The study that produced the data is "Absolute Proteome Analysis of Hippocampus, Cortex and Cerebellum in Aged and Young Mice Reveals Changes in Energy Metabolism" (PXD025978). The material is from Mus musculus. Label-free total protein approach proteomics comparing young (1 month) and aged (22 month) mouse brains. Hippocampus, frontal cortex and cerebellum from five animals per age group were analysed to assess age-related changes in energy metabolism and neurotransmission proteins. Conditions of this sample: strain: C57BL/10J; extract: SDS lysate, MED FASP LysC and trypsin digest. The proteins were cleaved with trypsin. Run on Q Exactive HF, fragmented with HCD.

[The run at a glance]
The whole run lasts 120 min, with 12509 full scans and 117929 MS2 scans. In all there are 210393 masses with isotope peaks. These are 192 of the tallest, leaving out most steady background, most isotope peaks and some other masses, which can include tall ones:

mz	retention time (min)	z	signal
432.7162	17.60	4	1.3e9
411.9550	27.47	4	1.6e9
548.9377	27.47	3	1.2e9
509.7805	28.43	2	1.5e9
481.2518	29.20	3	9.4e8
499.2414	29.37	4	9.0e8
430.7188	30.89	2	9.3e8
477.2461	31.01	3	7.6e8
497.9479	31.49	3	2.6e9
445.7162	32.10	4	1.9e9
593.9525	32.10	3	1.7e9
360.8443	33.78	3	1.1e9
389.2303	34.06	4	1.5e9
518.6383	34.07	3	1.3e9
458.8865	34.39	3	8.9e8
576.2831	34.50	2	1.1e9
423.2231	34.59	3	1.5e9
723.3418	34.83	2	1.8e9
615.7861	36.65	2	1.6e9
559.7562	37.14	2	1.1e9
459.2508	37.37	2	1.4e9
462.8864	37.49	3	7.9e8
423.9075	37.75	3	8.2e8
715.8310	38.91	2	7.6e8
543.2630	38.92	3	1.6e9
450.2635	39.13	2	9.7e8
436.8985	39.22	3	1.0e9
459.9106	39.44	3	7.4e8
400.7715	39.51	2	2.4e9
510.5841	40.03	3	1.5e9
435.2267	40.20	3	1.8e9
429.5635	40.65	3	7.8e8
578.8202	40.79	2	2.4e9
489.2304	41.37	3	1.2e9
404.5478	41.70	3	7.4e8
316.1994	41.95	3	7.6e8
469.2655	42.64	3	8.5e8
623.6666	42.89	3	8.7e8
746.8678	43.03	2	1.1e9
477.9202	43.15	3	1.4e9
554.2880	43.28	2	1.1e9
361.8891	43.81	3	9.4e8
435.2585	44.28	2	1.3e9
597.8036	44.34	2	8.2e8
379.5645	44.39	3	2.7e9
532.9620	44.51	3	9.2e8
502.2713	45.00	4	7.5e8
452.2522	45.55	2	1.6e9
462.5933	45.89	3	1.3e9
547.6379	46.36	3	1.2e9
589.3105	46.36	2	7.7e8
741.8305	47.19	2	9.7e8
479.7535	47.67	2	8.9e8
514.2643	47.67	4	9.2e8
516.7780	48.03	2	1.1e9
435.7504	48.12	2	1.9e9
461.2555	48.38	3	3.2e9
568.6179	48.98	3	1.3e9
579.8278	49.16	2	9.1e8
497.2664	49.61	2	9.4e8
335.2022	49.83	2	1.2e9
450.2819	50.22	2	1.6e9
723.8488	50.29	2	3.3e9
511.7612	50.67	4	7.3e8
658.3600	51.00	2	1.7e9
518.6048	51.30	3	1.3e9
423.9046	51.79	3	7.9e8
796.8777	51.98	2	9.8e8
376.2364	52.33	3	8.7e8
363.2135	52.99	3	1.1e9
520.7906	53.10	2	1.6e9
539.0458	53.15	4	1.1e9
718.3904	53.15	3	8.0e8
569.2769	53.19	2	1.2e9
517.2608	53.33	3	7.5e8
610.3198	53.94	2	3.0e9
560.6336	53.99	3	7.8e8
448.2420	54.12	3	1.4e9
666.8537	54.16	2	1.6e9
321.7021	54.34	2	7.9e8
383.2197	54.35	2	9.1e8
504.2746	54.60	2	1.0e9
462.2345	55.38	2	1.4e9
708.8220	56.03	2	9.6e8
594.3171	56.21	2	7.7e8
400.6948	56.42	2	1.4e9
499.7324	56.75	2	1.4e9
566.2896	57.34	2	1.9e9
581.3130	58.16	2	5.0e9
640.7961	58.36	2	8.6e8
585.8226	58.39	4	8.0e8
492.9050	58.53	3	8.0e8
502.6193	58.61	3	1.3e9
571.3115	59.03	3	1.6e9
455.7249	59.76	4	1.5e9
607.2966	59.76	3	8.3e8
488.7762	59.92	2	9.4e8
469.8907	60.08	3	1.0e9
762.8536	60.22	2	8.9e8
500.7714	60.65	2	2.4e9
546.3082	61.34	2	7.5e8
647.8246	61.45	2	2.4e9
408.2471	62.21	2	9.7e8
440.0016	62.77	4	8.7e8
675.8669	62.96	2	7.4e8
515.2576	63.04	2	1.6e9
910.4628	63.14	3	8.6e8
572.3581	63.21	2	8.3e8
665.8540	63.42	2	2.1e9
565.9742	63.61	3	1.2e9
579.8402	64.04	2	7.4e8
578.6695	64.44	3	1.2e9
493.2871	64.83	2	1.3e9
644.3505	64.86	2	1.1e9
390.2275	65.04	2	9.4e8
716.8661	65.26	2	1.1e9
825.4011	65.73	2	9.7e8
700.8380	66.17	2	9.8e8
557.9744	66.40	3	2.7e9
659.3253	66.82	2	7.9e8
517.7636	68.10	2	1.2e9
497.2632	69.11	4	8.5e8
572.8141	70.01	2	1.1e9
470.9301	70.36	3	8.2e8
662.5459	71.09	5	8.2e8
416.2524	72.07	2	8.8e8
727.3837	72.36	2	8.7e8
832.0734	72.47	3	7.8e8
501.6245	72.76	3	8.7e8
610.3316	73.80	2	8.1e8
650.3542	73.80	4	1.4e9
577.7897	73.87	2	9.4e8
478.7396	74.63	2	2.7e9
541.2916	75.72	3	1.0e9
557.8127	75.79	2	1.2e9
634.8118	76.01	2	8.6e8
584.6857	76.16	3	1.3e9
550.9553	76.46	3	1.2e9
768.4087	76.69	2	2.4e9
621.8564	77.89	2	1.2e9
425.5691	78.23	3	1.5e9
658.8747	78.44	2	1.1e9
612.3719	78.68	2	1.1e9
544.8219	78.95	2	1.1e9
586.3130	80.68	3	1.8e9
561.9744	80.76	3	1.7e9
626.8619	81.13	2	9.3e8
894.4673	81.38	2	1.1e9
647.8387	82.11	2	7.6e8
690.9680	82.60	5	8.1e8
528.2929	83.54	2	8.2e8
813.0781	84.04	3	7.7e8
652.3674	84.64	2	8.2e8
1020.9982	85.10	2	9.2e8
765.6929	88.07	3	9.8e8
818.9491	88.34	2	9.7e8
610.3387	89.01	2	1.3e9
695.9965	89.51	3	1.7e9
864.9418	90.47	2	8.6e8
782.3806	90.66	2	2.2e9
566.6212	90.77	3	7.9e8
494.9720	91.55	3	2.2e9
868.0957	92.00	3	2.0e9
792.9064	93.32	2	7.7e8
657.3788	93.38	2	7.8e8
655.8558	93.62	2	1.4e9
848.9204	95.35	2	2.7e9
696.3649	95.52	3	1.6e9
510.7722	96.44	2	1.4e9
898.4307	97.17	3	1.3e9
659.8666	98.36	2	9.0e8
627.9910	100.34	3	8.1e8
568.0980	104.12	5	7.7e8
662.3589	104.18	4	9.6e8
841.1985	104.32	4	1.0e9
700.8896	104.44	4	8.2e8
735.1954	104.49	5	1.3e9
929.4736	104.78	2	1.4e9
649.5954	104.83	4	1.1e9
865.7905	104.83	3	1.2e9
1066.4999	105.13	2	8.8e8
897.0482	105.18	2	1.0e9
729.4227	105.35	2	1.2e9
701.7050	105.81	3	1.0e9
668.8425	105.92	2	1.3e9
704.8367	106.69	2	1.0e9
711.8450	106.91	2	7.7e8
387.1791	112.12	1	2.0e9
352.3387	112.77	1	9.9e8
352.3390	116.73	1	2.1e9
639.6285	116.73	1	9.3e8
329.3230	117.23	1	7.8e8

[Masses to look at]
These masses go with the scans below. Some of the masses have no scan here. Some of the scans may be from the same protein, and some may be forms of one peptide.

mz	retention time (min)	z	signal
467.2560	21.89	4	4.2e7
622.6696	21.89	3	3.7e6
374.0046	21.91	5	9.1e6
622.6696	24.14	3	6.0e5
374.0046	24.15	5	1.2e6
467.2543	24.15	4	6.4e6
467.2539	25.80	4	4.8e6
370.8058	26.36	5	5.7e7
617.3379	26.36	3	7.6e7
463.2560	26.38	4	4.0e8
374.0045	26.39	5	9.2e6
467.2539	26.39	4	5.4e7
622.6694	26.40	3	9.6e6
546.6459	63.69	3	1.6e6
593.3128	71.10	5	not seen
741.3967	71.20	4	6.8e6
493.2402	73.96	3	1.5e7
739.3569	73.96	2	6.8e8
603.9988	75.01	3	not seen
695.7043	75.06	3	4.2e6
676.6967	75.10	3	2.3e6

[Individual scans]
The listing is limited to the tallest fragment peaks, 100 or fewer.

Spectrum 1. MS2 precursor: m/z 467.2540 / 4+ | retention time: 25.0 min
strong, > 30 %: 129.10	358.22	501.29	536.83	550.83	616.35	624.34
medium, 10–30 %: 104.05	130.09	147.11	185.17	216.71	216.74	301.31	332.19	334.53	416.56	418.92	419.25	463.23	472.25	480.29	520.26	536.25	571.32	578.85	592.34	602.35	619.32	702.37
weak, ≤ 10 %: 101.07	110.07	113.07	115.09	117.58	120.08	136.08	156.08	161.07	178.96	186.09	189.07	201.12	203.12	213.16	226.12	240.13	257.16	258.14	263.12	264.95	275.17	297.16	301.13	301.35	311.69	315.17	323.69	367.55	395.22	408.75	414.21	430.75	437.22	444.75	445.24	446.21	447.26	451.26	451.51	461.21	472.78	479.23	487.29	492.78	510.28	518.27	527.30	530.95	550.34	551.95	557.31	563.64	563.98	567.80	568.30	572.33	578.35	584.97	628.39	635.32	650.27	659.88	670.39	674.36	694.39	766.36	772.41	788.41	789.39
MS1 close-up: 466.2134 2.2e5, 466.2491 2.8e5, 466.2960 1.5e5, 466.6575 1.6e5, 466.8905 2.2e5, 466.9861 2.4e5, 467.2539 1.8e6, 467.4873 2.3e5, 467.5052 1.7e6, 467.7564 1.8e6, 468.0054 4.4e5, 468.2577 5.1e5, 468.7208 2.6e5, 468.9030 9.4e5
Potential peptides:
#1 IVGRPRHQGVM(+15.99)VGMGQK (prob. 60%)
#2 IVGRPRHQGVMVGM(+15.99)GQK (prob. 35%)
Source protein: Actin, cytoplasmic 1 (Actb, P60710) (or a close relative)
Annotated peaks (first sequence):
Imm-Q	101.07
Imm-M	104.05
Imm-H	110.07
y1-H2O	129.10
y1-NH3	130.09
y1	147.11
GM-CO internal	161.07
a2	185.17
QG internal	186.09
GM internal	189.07
b2	213.16
y2-H2O	257.16
y2-NH3	258.14
y2	275.17
y3-NH3	315.17
y3	332.19
b9+++	334.53
b10+++	367.55
b7++	408.75
b11+++	416.56
y4-NH3	446.21
prec-CH4SO++++	451.26
prec-CH4SO++++ isotope	451.51
y4	463.23
b8++	472.78
b9-NH3++	492.78
b9++	501.29
y5	520.26
b10++	550.83
y15+++	551.95
y16+++	584.97
y6	619.32
b11++	624.34
y7	766.36

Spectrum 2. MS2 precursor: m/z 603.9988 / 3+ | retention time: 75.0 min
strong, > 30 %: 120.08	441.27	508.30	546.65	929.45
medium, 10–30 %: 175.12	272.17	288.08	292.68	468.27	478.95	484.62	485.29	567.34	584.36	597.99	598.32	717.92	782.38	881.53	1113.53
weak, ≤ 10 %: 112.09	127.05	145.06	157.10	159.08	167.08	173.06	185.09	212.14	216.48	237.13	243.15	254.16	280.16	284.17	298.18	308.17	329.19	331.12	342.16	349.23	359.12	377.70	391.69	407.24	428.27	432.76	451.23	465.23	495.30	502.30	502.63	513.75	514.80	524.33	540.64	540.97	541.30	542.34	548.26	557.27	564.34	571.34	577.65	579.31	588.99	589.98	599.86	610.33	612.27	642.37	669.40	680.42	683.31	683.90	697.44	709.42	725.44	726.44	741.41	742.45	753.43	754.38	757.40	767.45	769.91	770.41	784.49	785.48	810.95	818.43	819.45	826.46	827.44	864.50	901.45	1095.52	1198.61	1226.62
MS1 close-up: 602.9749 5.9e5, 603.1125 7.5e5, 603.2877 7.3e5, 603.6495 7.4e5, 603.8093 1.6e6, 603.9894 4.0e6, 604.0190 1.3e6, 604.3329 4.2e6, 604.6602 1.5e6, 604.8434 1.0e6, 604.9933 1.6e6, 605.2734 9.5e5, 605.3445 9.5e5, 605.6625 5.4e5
Potential peptides:
#1 GDDAPRAVFPSIVGRPR (prob. 90%)
Source protein: Actin, cytoplasmic 1 (Actb, P60710) (or a close relative)
Annotated peaks:
Imm-R-NH3	112.09
Imm-F	120.08
a2	145.06
VG internal	157.10
PS-H2O internal	167.08
b2	173.06
y1	175.12
PS internal	185.09
y4++	243.15
y2-H2O	254.16
y2	272.17
PSI-H2O internal	280.16
y5-NH3++	284.17
b3	288.08
y5++	292.68
PSI internal	298.18
a4	331.12
b7++	342.16
y6++	349.23
b4	359.12
b8++	391.69
y8-NH3++	432.76
y8++	441.27
b9++	465.23
y4-NH3	468.27
y4	485.29
y14+++	508.30
b10++	513.75
y9++	514.80
y15+++	546.65
b11-H2O++	548.26
b11++	557.27
y10++	564.34
y5-NH3	567.34
PRAVF internal	571.34
y5	584.36
prec-H2O+++	597.99
prec-NH3+++	598.32
y11++	599.86
b6	612.27
y12-NH3++	669.40
y6-NH3	680.42
b7	683.31
y6	697.44
y13-NH3++	717.92
y13++	726.44
y14-NH3++	753.43
a8	754.38
y7-NH3	767.45
b15++	769.91
b15++ isotope	770.41
b8	782.38
y15-NH3++	810.95
b16++	818.43
y8-NH3	864.50
y8	881.53
a9	901.45
b9	929.45
b11-H2O	1095.52
b11	1113.53
a12	1198.61
b12	1226.62

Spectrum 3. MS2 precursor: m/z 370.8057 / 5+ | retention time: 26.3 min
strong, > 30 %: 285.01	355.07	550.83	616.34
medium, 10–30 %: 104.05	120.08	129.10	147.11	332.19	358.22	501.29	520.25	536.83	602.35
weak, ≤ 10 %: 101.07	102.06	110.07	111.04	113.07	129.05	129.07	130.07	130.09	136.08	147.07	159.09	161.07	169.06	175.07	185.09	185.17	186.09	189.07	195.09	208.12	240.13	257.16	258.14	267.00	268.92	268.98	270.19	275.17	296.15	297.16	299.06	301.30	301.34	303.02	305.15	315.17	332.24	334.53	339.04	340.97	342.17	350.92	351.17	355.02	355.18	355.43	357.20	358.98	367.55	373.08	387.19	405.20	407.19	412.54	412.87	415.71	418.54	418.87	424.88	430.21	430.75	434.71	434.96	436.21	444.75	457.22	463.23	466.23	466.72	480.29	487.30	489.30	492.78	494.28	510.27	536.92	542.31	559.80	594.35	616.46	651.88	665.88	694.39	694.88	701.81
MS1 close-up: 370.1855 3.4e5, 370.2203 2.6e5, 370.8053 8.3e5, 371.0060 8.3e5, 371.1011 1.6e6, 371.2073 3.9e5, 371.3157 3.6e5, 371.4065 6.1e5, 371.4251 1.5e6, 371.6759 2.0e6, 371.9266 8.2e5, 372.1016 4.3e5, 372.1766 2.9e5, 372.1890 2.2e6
Potential peptides:
#1 IVGRPRHQGVMVGMGQK (prob. 99%)
Source protein: Actin, cytoplasmic 1 (Actb, P60710) (or a close relative)
Annotated peaks:
Imm-Q	101.07
Imm-M	104.05
Imm-H	110.07
y1-H2O	129.10
y1-NH3	130.09
y1	147.11
a2	185.17
y2-H2O	257.16
y2-NH3	258.14
y2	275.17
y3-NH3	315.17
y3	332.19
b9+++	334.53
b10+++	367.55
y4	463.23
b9-NH3++	492.78
b9++	501.29
y5	520.25
b10-NH3++	542.31
b10++	550.83
b11++	616.34
b12++	665.88
b13++	694.39

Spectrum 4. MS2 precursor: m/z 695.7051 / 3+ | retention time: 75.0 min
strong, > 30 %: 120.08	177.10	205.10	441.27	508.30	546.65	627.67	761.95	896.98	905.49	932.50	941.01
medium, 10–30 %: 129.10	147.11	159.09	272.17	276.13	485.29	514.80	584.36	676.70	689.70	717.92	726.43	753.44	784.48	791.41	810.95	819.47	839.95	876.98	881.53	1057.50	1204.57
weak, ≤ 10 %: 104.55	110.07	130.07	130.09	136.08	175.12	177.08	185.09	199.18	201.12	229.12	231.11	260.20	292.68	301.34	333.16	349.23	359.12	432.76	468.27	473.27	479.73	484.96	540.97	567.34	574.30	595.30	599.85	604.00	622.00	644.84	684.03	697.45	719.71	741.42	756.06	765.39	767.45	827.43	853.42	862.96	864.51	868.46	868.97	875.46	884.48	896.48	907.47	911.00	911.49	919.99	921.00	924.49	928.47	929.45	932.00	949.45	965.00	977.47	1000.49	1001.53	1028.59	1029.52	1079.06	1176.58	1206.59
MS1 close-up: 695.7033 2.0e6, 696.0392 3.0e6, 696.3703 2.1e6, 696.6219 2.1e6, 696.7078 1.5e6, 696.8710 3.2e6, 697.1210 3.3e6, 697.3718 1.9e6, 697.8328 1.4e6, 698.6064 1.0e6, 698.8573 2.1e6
Compared with scan 2, this peptide measures about 275.12 Da heavier. The peaks in common include that scan's y5++, y6, y6++, y8, y8++, y9++, y11++ and y13++. Shifted by that mass, divided by the ion's charge: scan 2's b7++ to 479.73 (b10++ here), b8 to 1057.50 (b11 here), b9 to 1204.57 (b12 here), b15++ to 907.47 (b18++ here).
Potential peptides:
#1 GFAGDDAPRAVFPSIVGRPR (prob. 99%)
Source protein: Actin, cytoplasmic 1 (Actb, P60710) (or a close relative)
Annotated peaks:
Imm-F	120.08
y1	175.12
a2	177.10
PS internal	185.09
SI internal	201.12
b2	205.10
y2	272.17
b3	276.13
y5++	292.68
b4	333.16
y6++	349.23
AGDD internal	359.12
y8-NH3++	432.76
y8++	441.27
y4-NH3	468.27
b10++	479.73
y4	485.29
y9++	514.80
y5-NH3	567.34
y5	584.36
y11++	599.85
y17+++	604.00
y18+++	627.67
y19+++	676.70
prec-H2O+++	689.70
y6	697.45
y13-NH3++	717.92
y13++	726.43
y14-NH3++	753.44
y14++	761.95
y7-NH3	767.45
y7	784.48
y15-NH3++	810.95
y15++	819.47
y8-NH3	864.51
y16-NH3++	868.46
y16-NH3++ isotope	868.97
y16++	876.98
y8	881.53
y17-H2O++	896.48
y17-NH3++	896.98
y17++	905.49
b18++	907.47
y18-H2O++	932.00
y18-NH3++	932.50
y18++	941.01
y9	1028.59
b11	1057.50
a12	1176.58
b12	1204.57

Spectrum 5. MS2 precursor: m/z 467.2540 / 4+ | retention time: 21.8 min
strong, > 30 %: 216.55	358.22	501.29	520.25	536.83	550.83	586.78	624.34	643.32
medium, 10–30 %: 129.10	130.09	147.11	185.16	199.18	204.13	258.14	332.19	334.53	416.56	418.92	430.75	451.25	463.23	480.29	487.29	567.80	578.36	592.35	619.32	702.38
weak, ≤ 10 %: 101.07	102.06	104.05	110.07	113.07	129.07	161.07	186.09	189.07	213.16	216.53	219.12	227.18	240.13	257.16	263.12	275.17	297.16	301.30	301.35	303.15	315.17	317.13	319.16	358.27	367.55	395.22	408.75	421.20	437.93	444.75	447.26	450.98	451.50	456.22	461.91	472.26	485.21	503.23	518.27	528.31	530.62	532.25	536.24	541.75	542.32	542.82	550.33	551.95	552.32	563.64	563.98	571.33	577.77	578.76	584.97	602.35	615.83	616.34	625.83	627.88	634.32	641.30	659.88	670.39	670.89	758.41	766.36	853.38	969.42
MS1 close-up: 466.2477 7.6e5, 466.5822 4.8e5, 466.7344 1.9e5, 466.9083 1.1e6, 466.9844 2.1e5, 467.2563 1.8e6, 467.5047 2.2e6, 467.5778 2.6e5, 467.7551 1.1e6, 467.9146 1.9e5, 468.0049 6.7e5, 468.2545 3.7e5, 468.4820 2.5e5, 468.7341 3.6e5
Against scan 3, this peptide measures about 15.99 Da heavier. Recurring here: scan 3's b9+++, b10++, b10+++, y1, y2, y3, y4 and y5. Shifted by that mass, divided by the ion's charge: that scan's b11++ to 624.34, b13++ to 702.38.
Potential peptides:
#1 IVGRPRHQGVM(+15.99)VGMGQK (prob. 99%)
Source protein: Actin, cytoplasmic 1 (Actb, P60710) (or a close relative)
Annotated peaks:
Imm-Q	101.07
Imm-M	104.05
Imm-H	110.07
y1-H2O	129.10
y1-NH3	130.09
y1	147.11
GM-CO internal	161.07
a2	185.16
QG internal	186.09
GM internal	189.07
b2	213.16
y2-H2O	257.16
y2-NH3	258.14
y2	275.17
y3-NH3	315.17
MGQ internal	317.13
y3	332.19
b9+++	334.53
b10+++	367.55
b7++	408.75
b11+++	416.56
prec-CH4SO++++	451.25
prec-CH4SO++++ isotope	451.50
y4	463.23
b9++	501.29
y5-NH3	503.23
y5	520.25
b10-NH3++	542.32
b10-NH3++ isotope	542.82
b10++	550.83
y15+++	551.95
y16+++	584.97
b11-NH3++	615.83
y6	619.32
b11++	624.34
b13++	702.38
y7	766.36

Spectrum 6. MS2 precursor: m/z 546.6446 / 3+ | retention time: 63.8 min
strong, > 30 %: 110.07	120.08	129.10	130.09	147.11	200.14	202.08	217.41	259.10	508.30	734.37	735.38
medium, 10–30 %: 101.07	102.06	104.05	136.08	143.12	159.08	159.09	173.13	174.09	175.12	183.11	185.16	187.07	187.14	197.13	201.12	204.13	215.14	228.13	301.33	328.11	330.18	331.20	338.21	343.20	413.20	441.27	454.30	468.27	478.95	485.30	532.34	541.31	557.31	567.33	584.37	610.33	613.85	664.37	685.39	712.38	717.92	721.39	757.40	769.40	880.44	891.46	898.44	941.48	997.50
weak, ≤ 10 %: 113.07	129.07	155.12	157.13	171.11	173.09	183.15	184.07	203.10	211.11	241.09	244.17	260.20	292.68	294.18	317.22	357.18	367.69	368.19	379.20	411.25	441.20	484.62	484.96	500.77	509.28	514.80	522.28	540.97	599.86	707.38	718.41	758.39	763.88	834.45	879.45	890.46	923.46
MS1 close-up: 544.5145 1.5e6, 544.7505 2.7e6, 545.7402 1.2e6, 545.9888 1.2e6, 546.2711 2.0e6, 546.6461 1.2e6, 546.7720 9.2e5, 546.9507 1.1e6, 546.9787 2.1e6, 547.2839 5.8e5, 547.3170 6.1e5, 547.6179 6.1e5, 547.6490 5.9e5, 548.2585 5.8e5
Against scan 2, the neutral mass is about 172.06 Da lighter. Recurring here: scan 2's y1, y4, y5, y5++, y8++, y9++, y11++ and y14+++. Moved by the same mass, divided by the ion's charge: scan 2's b8 to 610.33 (b6 here), b9++ to 379.20 (b7++ here), b11 to 941.48 (b9 here).
Potential peptides:
#1 DAPRAVFPSIVGRPR (prob. 90%)
Source protein: Actin, cytoplasmic 1 (Actb, P60710) (or a close relative)
Annotated peaks:
Imm-F	120.08
a2	159.08
y1	175.12
b2	187.07
y5++	292.68
b7++	379.20
y3-NH3	411.25
y8++	441.27
y4-NH3	468.27
y13+++	484.62
y13+++ isotope	484.96
y4	485.30
y14+++	508.30
y9++	514.80
prec-NH3+++	540.97
prec-NH3+++ isotope	541.31
y5-NH3	567.33
y5	584.37
y11++	599.86
b6	610.33
y13-NH3++	717.92
b7	757.40
b9-H2O	923.46
b9	941.48

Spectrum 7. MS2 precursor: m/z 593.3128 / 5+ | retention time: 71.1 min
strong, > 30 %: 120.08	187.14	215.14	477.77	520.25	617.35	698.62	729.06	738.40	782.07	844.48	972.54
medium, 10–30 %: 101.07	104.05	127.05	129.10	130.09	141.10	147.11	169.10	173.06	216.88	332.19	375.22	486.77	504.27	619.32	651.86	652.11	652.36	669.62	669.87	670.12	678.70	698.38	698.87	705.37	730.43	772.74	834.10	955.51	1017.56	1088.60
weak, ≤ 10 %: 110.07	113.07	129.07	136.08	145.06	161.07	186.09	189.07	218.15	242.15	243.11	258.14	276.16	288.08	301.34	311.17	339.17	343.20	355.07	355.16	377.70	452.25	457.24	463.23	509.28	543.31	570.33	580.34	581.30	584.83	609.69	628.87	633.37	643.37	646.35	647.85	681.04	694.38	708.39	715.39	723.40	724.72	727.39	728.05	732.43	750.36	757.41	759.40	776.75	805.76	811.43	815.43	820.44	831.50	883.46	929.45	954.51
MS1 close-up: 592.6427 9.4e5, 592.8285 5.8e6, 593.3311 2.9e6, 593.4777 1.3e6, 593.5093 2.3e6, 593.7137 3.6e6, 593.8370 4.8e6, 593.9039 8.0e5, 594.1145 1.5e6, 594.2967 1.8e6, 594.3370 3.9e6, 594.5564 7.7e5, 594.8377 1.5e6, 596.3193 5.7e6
Compared with scan 3, this peptide measures about 1112.54 Da heavier. The peaks in common include that scan's y1, y3, y4 and y5. Shifted by that mass, divided by the ion's charge: scan 3's b9+++ to 705.37 (b20+++ here), b10+++ to 738.40 (b21+++ here).
Potential peptides:
#1 GDDAPRAVFPSIVGRPRHQGVMVGMGQK (prob. 90%)
Source protein: Actin, cytoplasmic 1 (Actb, P60710) (or a close relative)
Annotated peaks:
Imm-Q	101.07
Imm-M	104.05
Imm-H	110.07
Imm-F	120.08
y1-H2O	129.10
y1-NH3	130.09
a2	145.06
y1	147.11
b2	173.06
y2-NH3	258.14
b3	288.08
y3	332.19
y4	463.23
y5	520.25
y6	619.32
y18+++	646.35
y19+++	678.70
b20+++	705.37
b21+++	738.40
y7	750.36
b22+++	782.07
b24+++	834.10
b9	929.45
Likely interfering peptide: TLQNILEVEK [z=2] - b2 215.14, y2 276.16, b3 343.20, y3 375.22, b4 457.24, y4 504.27, y5 617.35, y6 730.43, y7 844.48, y8 972.54

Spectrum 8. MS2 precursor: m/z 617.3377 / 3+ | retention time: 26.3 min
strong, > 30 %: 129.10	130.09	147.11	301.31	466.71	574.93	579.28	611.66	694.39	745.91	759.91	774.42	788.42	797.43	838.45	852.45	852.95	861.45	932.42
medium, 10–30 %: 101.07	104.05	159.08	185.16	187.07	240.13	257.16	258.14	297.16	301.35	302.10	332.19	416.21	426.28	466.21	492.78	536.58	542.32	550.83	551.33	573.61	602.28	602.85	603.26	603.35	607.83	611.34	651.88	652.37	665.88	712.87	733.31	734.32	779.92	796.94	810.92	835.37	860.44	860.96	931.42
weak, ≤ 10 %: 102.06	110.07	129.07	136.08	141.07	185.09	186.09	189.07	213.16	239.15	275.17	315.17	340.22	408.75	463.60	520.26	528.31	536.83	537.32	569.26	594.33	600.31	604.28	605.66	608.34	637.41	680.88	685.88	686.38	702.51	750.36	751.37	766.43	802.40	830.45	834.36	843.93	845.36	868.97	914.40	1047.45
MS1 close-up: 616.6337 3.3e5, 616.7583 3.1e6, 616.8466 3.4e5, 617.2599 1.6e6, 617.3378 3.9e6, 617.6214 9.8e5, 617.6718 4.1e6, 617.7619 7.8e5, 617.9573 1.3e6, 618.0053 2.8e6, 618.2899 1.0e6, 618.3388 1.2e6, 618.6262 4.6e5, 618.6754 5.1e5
The same neutral mass as scan 3, in a different charge state and at about the same time. Shared peaks include scan 3's b10++, b12++, b13++, y1, y2, y3 and y5.
Potential peptides:
#1 IVGRPRHQGVMVGMGQK (prob. 99%)
Source protein: Actin, cytoplasmic 1 (Actb, P60710) (or a close relative)
Annotated peaks:
Imm-Q	101.07
Imm-M	104.05
Imm-H	110.07
y1-H2O	129.10
y1-NH3	130.09
y1	147.11
a2	185.16
QG internal	186.09
GM internal	189.07
b2	213.16
y2-H2O	257.16
y2-NH3	258.14
y2	275.17
y3-NH3	315.17
y3	332.19
b6++	340.22
b7++	408.75
b4	426.28
b9-NH3++	492.78
y5	520.26
b10-NH3++	542.32
b10++	550.83
b10++ isotope	551.33
b11-NH3++	607.83
prec-H2O+++	611.34
prec-NH3+++	611.66
b12++	665.88
b13-NH3++	685.88
b13-NH3++ isotope	686.38
b13++	694.39
y13++	712.87
y7	750.36
b14++	759.91
b15-NH3++	779.92
b15++	788.42
y15-NH3++	810.92
b16-NH3++	843.93
b16++	852.45
b16++ isotope	852.95
y16-NH3++	860.44
y16++	868.97

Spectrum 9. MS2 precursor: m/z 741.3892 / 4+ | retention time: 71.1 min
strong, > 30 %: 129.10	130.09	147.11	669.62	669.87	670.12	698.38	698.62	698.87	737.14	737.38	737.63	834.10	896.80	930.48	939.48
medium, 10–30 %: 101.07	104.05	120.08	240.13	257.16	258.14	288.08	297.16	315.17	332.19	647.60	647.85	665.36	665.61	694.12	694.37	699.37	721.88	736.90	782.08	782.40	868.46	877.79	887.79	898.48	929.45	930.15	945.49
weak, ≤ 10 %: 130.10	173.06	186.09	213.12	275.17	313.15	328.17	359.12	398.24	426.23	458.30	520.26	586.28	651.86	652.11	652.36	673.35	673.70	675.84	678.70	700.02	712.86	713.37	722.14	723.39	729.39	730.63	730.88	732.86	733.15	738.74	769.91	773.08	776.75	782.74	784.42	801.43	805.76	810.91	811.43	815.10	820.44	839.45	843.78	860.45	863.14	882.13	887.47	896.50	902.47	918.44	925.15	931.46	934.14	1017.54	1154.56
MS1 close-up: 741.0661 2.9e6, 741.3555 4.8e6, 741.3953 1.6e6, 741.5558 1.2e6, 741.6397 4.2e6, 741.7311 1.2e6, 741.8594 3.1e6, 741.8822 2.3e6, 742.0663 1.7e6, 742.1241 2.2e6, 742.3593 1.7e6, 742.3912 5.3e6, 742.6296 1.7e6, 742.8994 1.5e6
Same neutral mass as scan 7, in a different charge state and at about the same time. The peaks in common include that scan's b3, b9, b22+++, b24+++, y1, y3, y5 and y19+++.
Potential peptides:
#1 GDDAPRAVFPSIVGRPRHQGVMVGMGQK (prob. 90%)
Source protein: Actin, cytoplasmic 1 (Actb, P60710) (or a close relative)
Annotated peaks:
Imm-Q	101.07
Imm-M	104.05
Imm-F	120.08
y1-H2O	129.10
y1-NH3	130.09
y1-H2O isotope	130.10
y1	147.11
b2	173.06
y2-H2O	257.16
y2-NH3	258.14
y2	275.17
b3	288.08
y3-NH3	315.17
y3	332.19
b4	359.12
y5	520.26
y11++	586.28
y25++++	669.62
y25++++ isotope	669.87
y25++++ 2nd isotope	670.12
y19+++	678.70
y26++++	698.38
y26++++ isotope	698.62
y26++++ 2nd isotope	698.87
y13++	712.86
y13++ isotope	713.37
prec-NH3++++	737.14
prec-NH3++++ isotope	737.38
prec-NH3++++ 2nd isotope	737.63
b15++	769.91
b22+++	782.08
y14-NH3++	782.40
y22+++	784.42
y15-NH3++	810.91
b23+++	815.10
b24+++	834.10
y16-NH3++	860.45
b25+++	877.79
b17-H2O++	887.47
b26+++	896.80
b9	929.45
b27+++	939.48
y19++	1017.54

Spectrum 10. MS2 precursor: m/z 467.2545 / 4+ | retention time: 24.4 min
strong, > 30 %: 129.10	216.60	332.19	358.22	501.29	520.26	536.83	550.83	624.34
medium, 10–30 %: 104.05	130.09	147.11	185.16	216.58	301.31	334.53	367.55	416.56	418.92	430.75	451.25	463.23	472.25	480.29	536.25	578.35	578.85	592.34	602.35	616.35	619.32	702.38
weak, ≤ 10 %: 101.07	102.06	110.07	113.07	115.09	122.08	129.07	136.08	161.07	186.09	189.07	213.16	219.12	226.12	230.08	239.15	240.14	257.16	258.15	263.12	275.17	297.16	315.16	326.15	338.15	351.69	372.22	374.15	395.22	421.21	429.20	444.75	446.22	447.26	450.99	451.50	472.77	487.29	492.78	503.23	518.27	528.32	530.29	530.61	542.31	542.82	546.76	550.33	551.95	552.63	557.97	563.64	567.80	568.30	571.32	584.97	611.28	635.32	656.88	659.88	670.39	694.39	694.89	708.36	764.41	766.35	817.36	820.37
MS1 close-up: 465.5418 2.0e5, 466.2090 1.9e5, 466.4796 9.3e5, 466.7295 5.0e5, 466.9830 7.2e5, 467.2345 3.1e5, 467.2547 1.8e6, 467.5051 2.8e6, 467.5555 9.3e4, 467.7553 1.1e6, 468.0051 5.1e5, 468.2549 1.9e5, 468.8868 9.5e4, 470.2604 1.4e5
Same precursor as scan 5, but 3 min later. The peaks in common include scan 5's y2, y3, y4, y5, y6, y7, y15+++ and y16+++.
Potential peptides:
#1 IVGRPRHQGVM(+15.99)VGMGQK (prob. 99%)
Source protein: Actin, cytoplasmic 1 (Actb, P60710) (or a close relative)
Annotated peaks:
Imm-Q	101.07
Imm-M	104.05
Imm-H	110.07
y1-H2O	129.10
y1-NH3	130.09
y1	147.11
GM-CO internal	161.07
a2	185.16
QG internal	186.09
GM internal	189.07
b2	213.16
y2-H2O	257.16
y2-NH3	258.15
y2	275.17
y3-NH3	315.16
y3	332.19
b9+++	334.53
b10+++	367.55
GMGQ internal	374.15
b11+++	416.56
prec-CH4SO++++	451.25
prec-CH4SO++++ isotope	451.50
y4	463.23
b8++	472.77
b9-NH3++	492.78
b9++	501.29
y5-NH3	503.23
y5	520.26
b10-NH3++	542.31
b10-NH3++ isotope	542.82
b10++	550.83
y15+++	551.95
y16+++	584.97
y6	619.32
b11++	624.34
b13++	702.38
y7	766.35

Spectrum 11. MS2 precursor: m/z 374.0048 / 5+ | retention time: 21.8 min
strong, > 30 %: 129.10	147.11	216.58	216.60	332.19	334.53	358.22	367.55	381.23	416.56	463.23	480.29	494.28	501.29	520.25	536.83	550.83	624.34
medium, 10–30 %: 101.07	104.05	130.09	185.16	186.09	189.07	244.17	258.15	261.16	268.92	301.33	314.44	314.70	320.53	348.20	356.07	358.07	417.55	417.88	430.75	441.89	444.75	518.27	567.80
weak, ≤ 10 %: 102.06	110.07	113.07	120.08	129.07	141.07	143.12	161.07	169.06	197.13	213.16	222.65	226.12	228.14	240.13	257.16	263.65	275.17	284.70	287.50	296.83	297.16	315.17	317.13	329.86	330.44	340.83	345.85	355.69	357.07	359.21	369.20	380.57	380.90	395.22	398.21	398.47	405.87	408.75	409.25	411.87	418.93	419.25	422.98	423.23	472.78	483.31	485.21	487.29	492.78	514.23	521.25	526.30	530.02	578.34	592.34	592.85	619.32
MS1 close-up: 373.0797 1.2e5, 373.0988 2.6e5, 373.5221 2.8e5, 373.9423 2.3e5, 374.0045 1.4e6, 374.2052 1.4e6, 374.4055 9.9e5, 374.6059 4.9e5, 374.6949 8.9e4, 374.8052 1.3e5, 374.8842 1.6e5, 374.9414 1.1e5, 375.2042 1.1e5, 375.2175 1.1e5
Same neutral mass as scan 5, in a different charge state and at about the same time. The peaks in common include scan 5's b11++, b11+++, y1, y2, y3, y4, y5 and y6.
Potential peptides:
#1 IVGRPRHQGVM(+15.99)VGMGQK (prob. 99%)
Source protein: Actin, cytoplasmic 1 (Actb, P60710) (or a close relative)
Annotated peaks:
Imm-Q	101.07
Imm-M	104.05
Imm-H	110.07
y1-H2O	129.10
y1-NH3	130.09
y1	147.11
GM-CO internal	161.07
a2	185.16
QG internal	186.09
GM internal	189.07
b2	213.16
y2-H2O	257.16
y2-NH3	258.15
y2	275.17
y3-NH3	315.17
MGQ internal	317.13
y3	332.19
b9+++	334.53
b10+++	367.55
b7++	408.75
b4-NH3	409.25
b11+++	416.56
y4	463.23
b8++	472.78
b9-NH3++	492.78
b9++	501.29
y5	520.25
b10++	550.83
y6	619.32
b11++	624.34

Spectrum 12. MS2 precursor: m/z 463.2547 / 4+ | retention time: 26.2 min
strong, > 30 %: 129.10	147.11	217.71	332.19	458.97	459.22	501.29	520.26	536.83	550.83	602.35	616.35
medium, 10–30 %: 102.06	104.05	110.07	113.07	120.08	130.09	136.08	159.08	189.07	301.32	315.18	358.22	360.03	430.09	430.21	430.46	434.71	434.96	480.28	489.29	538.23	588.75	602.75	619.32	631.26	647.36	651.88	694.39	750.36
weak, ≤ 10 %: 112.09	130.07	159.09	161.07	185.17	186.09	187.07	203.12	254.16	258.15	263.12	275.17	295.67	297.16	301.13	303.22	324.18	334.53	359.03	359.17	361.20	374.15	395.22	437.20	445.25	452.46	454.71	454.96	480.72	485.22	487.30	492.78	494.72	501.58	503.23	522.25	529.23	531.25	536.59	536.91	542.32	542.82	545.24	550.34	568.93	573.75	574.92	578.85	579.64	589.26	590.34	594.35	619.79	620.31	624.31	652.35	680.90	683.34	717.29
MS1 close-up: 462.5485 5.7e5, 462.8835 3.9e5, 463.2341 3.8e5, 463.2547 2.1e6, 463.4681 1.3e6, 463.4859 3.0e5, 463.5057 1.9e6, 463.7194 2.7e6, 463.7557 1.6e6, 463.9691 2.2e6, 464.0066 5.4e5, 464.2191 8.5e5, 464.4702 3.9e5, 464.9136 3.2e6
Same neutral mass as scan 8, in a different charge state and at about the same time. Shared peaks include that scan's b10++, b13++, y1, y2, y3, y5 and y7.
Potential peptides:
#1 IVGRPRHQGVMVGMGQK (prob. 99%)
Source protein: Actin, cytoplasmic 1 (Actb, P60710) (or a close relative)
Annotated peaks:
Imm-M	104.05
Imm-H	110.07
Imm-R-NH3	112.09
y1-H2O	129.10
y1-NH3	130.09
y1	147.11
a2	185.17
y2-NH3	258.15
y2	275.17
y3	332.19
b9+++	334.53
GMGQ internal	374.15
b9-NH3++	492.78
b9++	501.29
y5-NH3	503.23
y5	520.26
b10-NH3++	542.32
b10-NH3++ isotope	542.82
b10++	550.83
y16+++	579.64
b11++	616.35
y6	619.32
b13++	694.39
y7	750.36

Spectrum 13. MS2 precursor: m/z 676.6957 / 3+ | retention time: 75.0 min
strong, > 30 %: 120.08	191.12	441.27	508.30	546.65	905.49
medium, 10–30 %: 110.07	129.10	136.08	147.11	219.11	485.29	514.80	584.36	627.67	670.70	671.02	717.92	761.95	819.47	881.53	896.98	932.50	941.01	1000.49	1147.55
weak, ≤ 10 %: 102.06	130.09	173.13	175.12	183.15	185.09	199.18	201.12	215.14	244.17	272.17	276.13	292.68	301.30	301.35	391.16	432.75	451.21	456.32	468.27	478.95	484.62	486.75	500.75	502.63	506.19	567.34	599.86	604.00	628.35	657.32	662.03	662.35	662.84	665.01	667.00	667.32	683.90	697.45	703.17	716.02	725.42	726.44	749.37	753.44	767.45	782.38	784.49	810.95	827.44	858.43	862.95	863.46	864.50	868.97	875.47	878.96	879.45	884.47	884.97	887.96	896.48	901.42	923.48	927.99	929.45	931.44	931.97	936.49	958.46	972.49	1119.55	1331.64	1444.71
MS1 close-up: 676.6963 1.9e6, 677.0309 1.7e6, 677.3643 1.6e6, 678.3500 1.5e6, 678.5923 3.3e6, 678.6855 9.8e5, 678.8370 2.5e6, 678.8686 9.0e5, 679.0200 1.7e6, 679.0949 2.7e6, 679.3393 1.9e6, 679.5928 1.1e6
Against scan 4, the neutral mass is about 57.03 Da lighter. Shared peaks include that scan's y11++, y13++, y14++, y15++, y17++, y17+++, y18++ and y18+++. Moved by the same mass, divided by the ion's charge: scan 4's b3 to 219.11 (b2 here), b4 to 276.13 (b3 here), b10++ to 451.21 (b9++ here), b11 to 1000.49 (b10 here), b12 to 1147.55 (b11 here).
Potential peptides:
#1 FAGDDAPRAVFPSIVGRPR (prob. 99%)
Source protein: Actin, cytoplasmic 1 (Actb, P60710) (or a close relative)
Annotated peaks:
Imm-F	120.08
SI-CO internal	173.13
y1	175.12
PS internal	185.09
a2	191.12
SI internal	201.12
b2	219.11
y2	272.17
b3	276.13
y5++	292.68
b4	391.16
y8-NH3++	432.75
y8++	441.27
b9++	451.21
y4-NH3	468.27
y4	485.29
b10++	500.75
b5	506.19
y9++	514.80
y5-NH3	567.34
y5	584.36
y11++	599.86
y17+++	604.00
y18+++	627.67
b13-H2O++	657.32
prec-H2O+++	670.70
prec-NH3+++	671.02
y6	697.45
y13-NH3++	717.92
y13++	726.44
y14-NH3++	753.44
y14++	761.95
y7-NH3	767.45
y7	784.49
y15-NH3++	810.95
y15++	819.47
y8-NH3	864.50
b17++	878.96
y8	881.53
y17-H2O++	896.48
y17-NH3++	896.98
b9	901.42
y17++	905.49
y18-NH3++	932.50
y18++	941.01
a10	972.49
b10	1000.49
b11	1147.55
b13	1331.64
b14	1444.71

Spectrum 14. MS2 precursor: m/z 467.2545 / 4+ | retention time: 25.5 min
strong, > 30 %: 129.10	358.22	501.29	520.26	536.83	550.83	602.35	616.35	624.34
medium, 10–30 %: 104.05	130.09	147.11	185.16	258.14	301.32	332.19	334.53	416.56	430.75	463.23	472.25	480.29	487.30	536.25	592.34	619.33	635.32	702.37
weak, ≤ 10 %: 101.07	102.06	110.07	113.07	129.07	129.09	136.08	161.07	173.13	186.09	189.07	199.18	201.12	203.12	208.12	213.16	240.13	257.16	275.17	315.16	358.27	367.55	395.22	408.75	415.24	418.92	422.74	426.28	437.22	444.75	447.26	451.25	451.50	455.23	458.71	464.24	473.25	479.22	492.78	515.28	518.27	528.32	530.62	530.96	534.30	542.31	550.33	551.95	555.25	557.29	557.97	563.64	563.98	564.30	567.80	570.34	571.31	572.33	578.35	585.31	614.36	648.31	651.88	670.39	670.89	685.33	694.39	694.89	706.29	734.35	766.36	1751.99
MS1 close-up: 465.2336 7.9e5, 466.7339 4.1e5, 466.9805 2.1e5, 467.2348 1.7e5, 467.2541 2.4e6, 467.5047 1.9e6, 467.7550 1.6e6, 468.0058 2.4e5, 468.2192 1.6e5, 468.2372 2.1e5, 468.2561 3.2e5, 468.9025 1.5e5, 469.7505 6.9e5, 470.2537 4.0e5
Same precursor as scan 10. A modification may sit on another residue here, which would move the fragments between the two sites. The peaks in common include that scan's b9+++, b10++, b10+++, y1, y2, y3, y7 and y15+++.
Potential peptides:
#1 IVGRPRHQGVMVGM(+15.99)GQK (prob. 85%)
#2 IVGRPRHQGVM(+15.99)VGMGQK (prob. 10%)
Source protein: Actin, cytoplasmic 1 (Actb, P60710) (or a close relative)
Annotated peaks (first sequence):
Imm-Q	101.07
Imm-M	104.05
Imm-H	110.07
y1-H2O	129.10
y1-NH3	130.09
y1	147.11
a2	185.16
b2	213.16
y2-NH3	258.14
y2	275.17
y3-NH3	315.16
y3	332.19
b9+++	334.53
b10+++	367.55
b7++	408.75
b4	426.28
prec-CH4SO++++	451.25
prec-CH4SO++++ isotope	451.50
y5-CH4SO	472.25
y4	479.22
b9-NH3++	492.78
b9++	501.29
y5	536.25
b10-NH3++	542.31
b10++	550.83
y15+++	551.95
b11++	616.35
y6	635.32
b13++	694.39
b13++ isotope	694.89
y7	766.36

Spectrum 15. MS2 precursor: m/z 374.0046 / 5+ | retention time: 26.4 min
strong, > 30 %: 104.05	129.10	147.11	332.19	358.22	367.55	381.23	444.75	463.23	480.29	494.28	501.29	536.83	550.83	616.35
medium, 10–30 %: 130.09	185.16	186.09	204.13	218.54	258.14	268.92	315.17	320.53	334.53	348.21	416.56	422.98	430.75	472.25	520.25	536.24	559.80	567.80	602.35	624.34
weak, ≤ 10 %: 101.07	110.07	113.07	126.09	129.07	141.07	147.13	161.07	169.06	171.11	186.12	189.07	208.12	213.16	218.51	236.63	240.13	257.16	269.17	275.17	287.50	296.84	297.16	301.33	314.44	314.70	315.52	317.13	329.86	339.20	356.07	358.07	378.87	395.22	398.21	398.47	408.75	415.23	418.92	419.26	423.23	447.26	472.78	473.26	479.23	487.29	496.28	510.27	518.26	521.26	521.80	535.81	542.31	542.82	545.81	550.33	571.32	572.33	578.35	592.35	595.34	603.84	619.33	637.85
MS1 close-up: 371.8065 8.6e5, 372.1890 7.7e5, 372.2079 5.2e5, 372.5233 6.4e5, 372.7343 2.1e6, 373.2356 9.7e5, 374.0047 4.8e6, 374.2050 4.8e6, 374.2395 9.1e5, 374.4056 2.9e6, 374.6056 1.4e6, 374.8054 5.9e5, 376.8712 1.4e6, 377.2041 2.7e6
The same neutral mass as scan 5, in a different charge state, but 5 min later. The peaks in common include that scan's b11++, b11+++, y1, y2, y3, y4, y5 and y6.
Potential peptides:
#1 IVGRPRHQGVM(+15.99)VGMGQK (prob. 99%)
Source protein: Actin, cytoplasmic 1 (Actb, P60710) (or a close relative)
Annotated peaks:
Imm-Q	101.07
Imm-M	104.05
Imm-H	110.07
y1-H2O	129.10
y1-NH3	130.09
y1	147.11
a2	185.16
b2	213.16
y2-H2O	257.16
y2-NH3	258.14
y2	275.17
y3-NH3	315.17
b8+++	315.52
MGQ internal	317.13
y3	332.19
b9+++	334.53
b10+++	367.55
b7++	408.75
b11+++	416.56
y4	463.23
b8++	472.78
b9++	501.29
y5	520.25
b10-NH3++	542.31
b10++	550.83
y6	619.33
b11++	624.34

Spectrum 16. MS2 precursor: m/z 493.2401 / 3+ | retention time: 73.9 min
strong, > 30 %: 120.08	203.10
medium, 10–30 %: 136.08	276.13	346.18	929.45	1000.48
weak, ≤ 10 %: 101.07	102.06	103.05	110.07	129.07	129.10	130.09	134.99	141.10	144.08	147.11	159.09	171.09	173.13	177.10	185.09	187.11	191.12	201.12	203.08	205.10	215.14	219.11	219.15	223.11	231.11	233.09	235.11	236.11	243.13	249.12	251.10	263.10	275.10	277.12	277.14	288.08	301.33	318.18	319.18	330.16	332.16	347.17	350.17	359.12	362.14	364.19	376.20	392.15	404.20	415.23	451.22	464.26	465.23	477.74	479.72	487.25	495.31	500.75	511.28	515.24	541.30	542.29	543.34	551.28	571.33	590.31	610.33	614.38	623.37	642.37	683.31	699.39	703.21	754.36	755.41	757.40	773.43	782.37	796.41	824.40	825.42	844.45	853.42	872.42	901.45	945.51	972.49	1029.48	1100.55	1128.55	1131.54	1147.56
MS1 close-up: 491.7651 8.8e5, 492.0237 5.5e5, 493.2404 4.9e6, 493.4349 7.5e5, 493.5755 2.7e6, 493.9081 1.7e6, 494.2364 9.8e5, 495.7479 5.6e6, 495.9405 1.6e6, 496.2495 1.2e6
Potential peptides:
#1 AGFAGDDAPRAVFPS (prob. 99%)
Source protein: Actin, cytoplasmic 1 (Actb, P60710) (or a close relative)
Annotated peaks:
a2	101.07
Imm-F	120.08
b2	129.07
GF-CO internal	177.10
y2-H2O	185.09
FA-CO internal	191.12
y2	203.10
GF internal	205.10
FA internal	219.11
b3	276.13
GDD internal	288.08
AVF internal	318.18
a4	319.18
y3-H2O	332.16
b4	347.17
y3	350.17
AGDD internal	359.12
a5	376.20
b5	404.20
AVFP internal	415.23
b10++	479.72
b11++	515.24
PRAVF internal	571.33
y7-H2O	755.41
y7	773.43
b11	1029.48
a12	1100.55
b12	1128.55
y11	1131.54

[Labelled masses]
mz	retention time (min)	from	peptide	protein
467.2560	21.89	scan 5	IVGRPRHQGVM(+15.99)VGMGQK	Actb (or a close relative)
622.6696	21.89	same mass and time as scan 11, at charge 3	IVGRPRHQGVM(+15.99)VGMGQK	Actb (or a close relative)
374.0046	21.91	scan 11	IVGRPRHQGVM(+15.99)VGMGQK	Actb (or a close relative)
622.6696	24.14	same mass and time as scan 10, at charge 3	IVGRPRHQGVM(+15.99)VGMGQK	Actb (or a close relative)
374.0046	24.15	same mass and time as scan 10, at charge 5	IVGRPRHQGVM(+15.99)VGMGQK	Actb (or a close relative)
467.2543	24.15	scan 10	IVGRPRHQGVM(+15.99)VGMGQK	Actb (or a close relative)
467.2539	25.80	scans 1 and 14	IVGRPRHQGVMVGM(+15.99)GQK (site uncertain)	Actb (or a close relative)
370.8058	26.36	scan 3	IVGRPRHQGVMVGMGQK	Actb (or a close relative)
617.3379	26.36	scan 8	IVGRPRHQGVMVGMGQK	Actb (or a close relative)
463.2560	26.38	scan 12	IVGRPRHQGVMVGMGQK	Actb (or a close relative)
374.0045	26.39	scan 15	IVGRPRHQGVM(+15.99)VGMGQK	Actb (or a close relative)
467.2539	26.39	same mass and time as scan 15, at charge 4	IVGRPRHQGVM(+15.99)VGMGQK	Actb (or a close relative)
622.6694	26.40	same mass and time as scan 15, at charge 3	IVGRPRHQGVM(+15.99)VGMGQK	Actb (or a close relative)
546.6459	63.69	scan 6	DAPRAVFPSIVGRPR	Actb (or a close relative)
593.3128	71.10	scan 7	GDDAPRAVFPSIVGRPRHQGVMVGMGQK	Actb (or a close relative)
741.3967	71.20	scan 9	GDDAPRAVFPSIVGRPRHQGVMVGMGQK	Actb (or a close relative)
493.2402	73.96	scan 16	AGFAGDDAPRAVFPS	Actb (or a close relative)
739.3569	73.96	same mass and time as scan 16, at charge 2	AGFAGDDAPRAVFPS	Actb (or a close relative)
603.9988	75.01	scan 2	GDDAPRAVFPSIVGRPR	Actb (or a close relative)
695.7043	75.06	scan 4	GFAGDDAPRAVFPSIVGRPR	Actb (or a close relative)
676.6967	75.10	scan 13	FAGDDAPRAVFPSIVGRPR	Actb (or a close relative)

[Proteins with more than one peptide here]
- Scans 1, 2, 3, 4, 5, 6, 7, 8, 9, 10, 11, 12, 13, 14, 15 and 16: 7 peptides of Actin, cytoplasmic 1 (Actb, P60710). These scans cover residues 19-50 of its 375 residues. Each could also come from a close relative.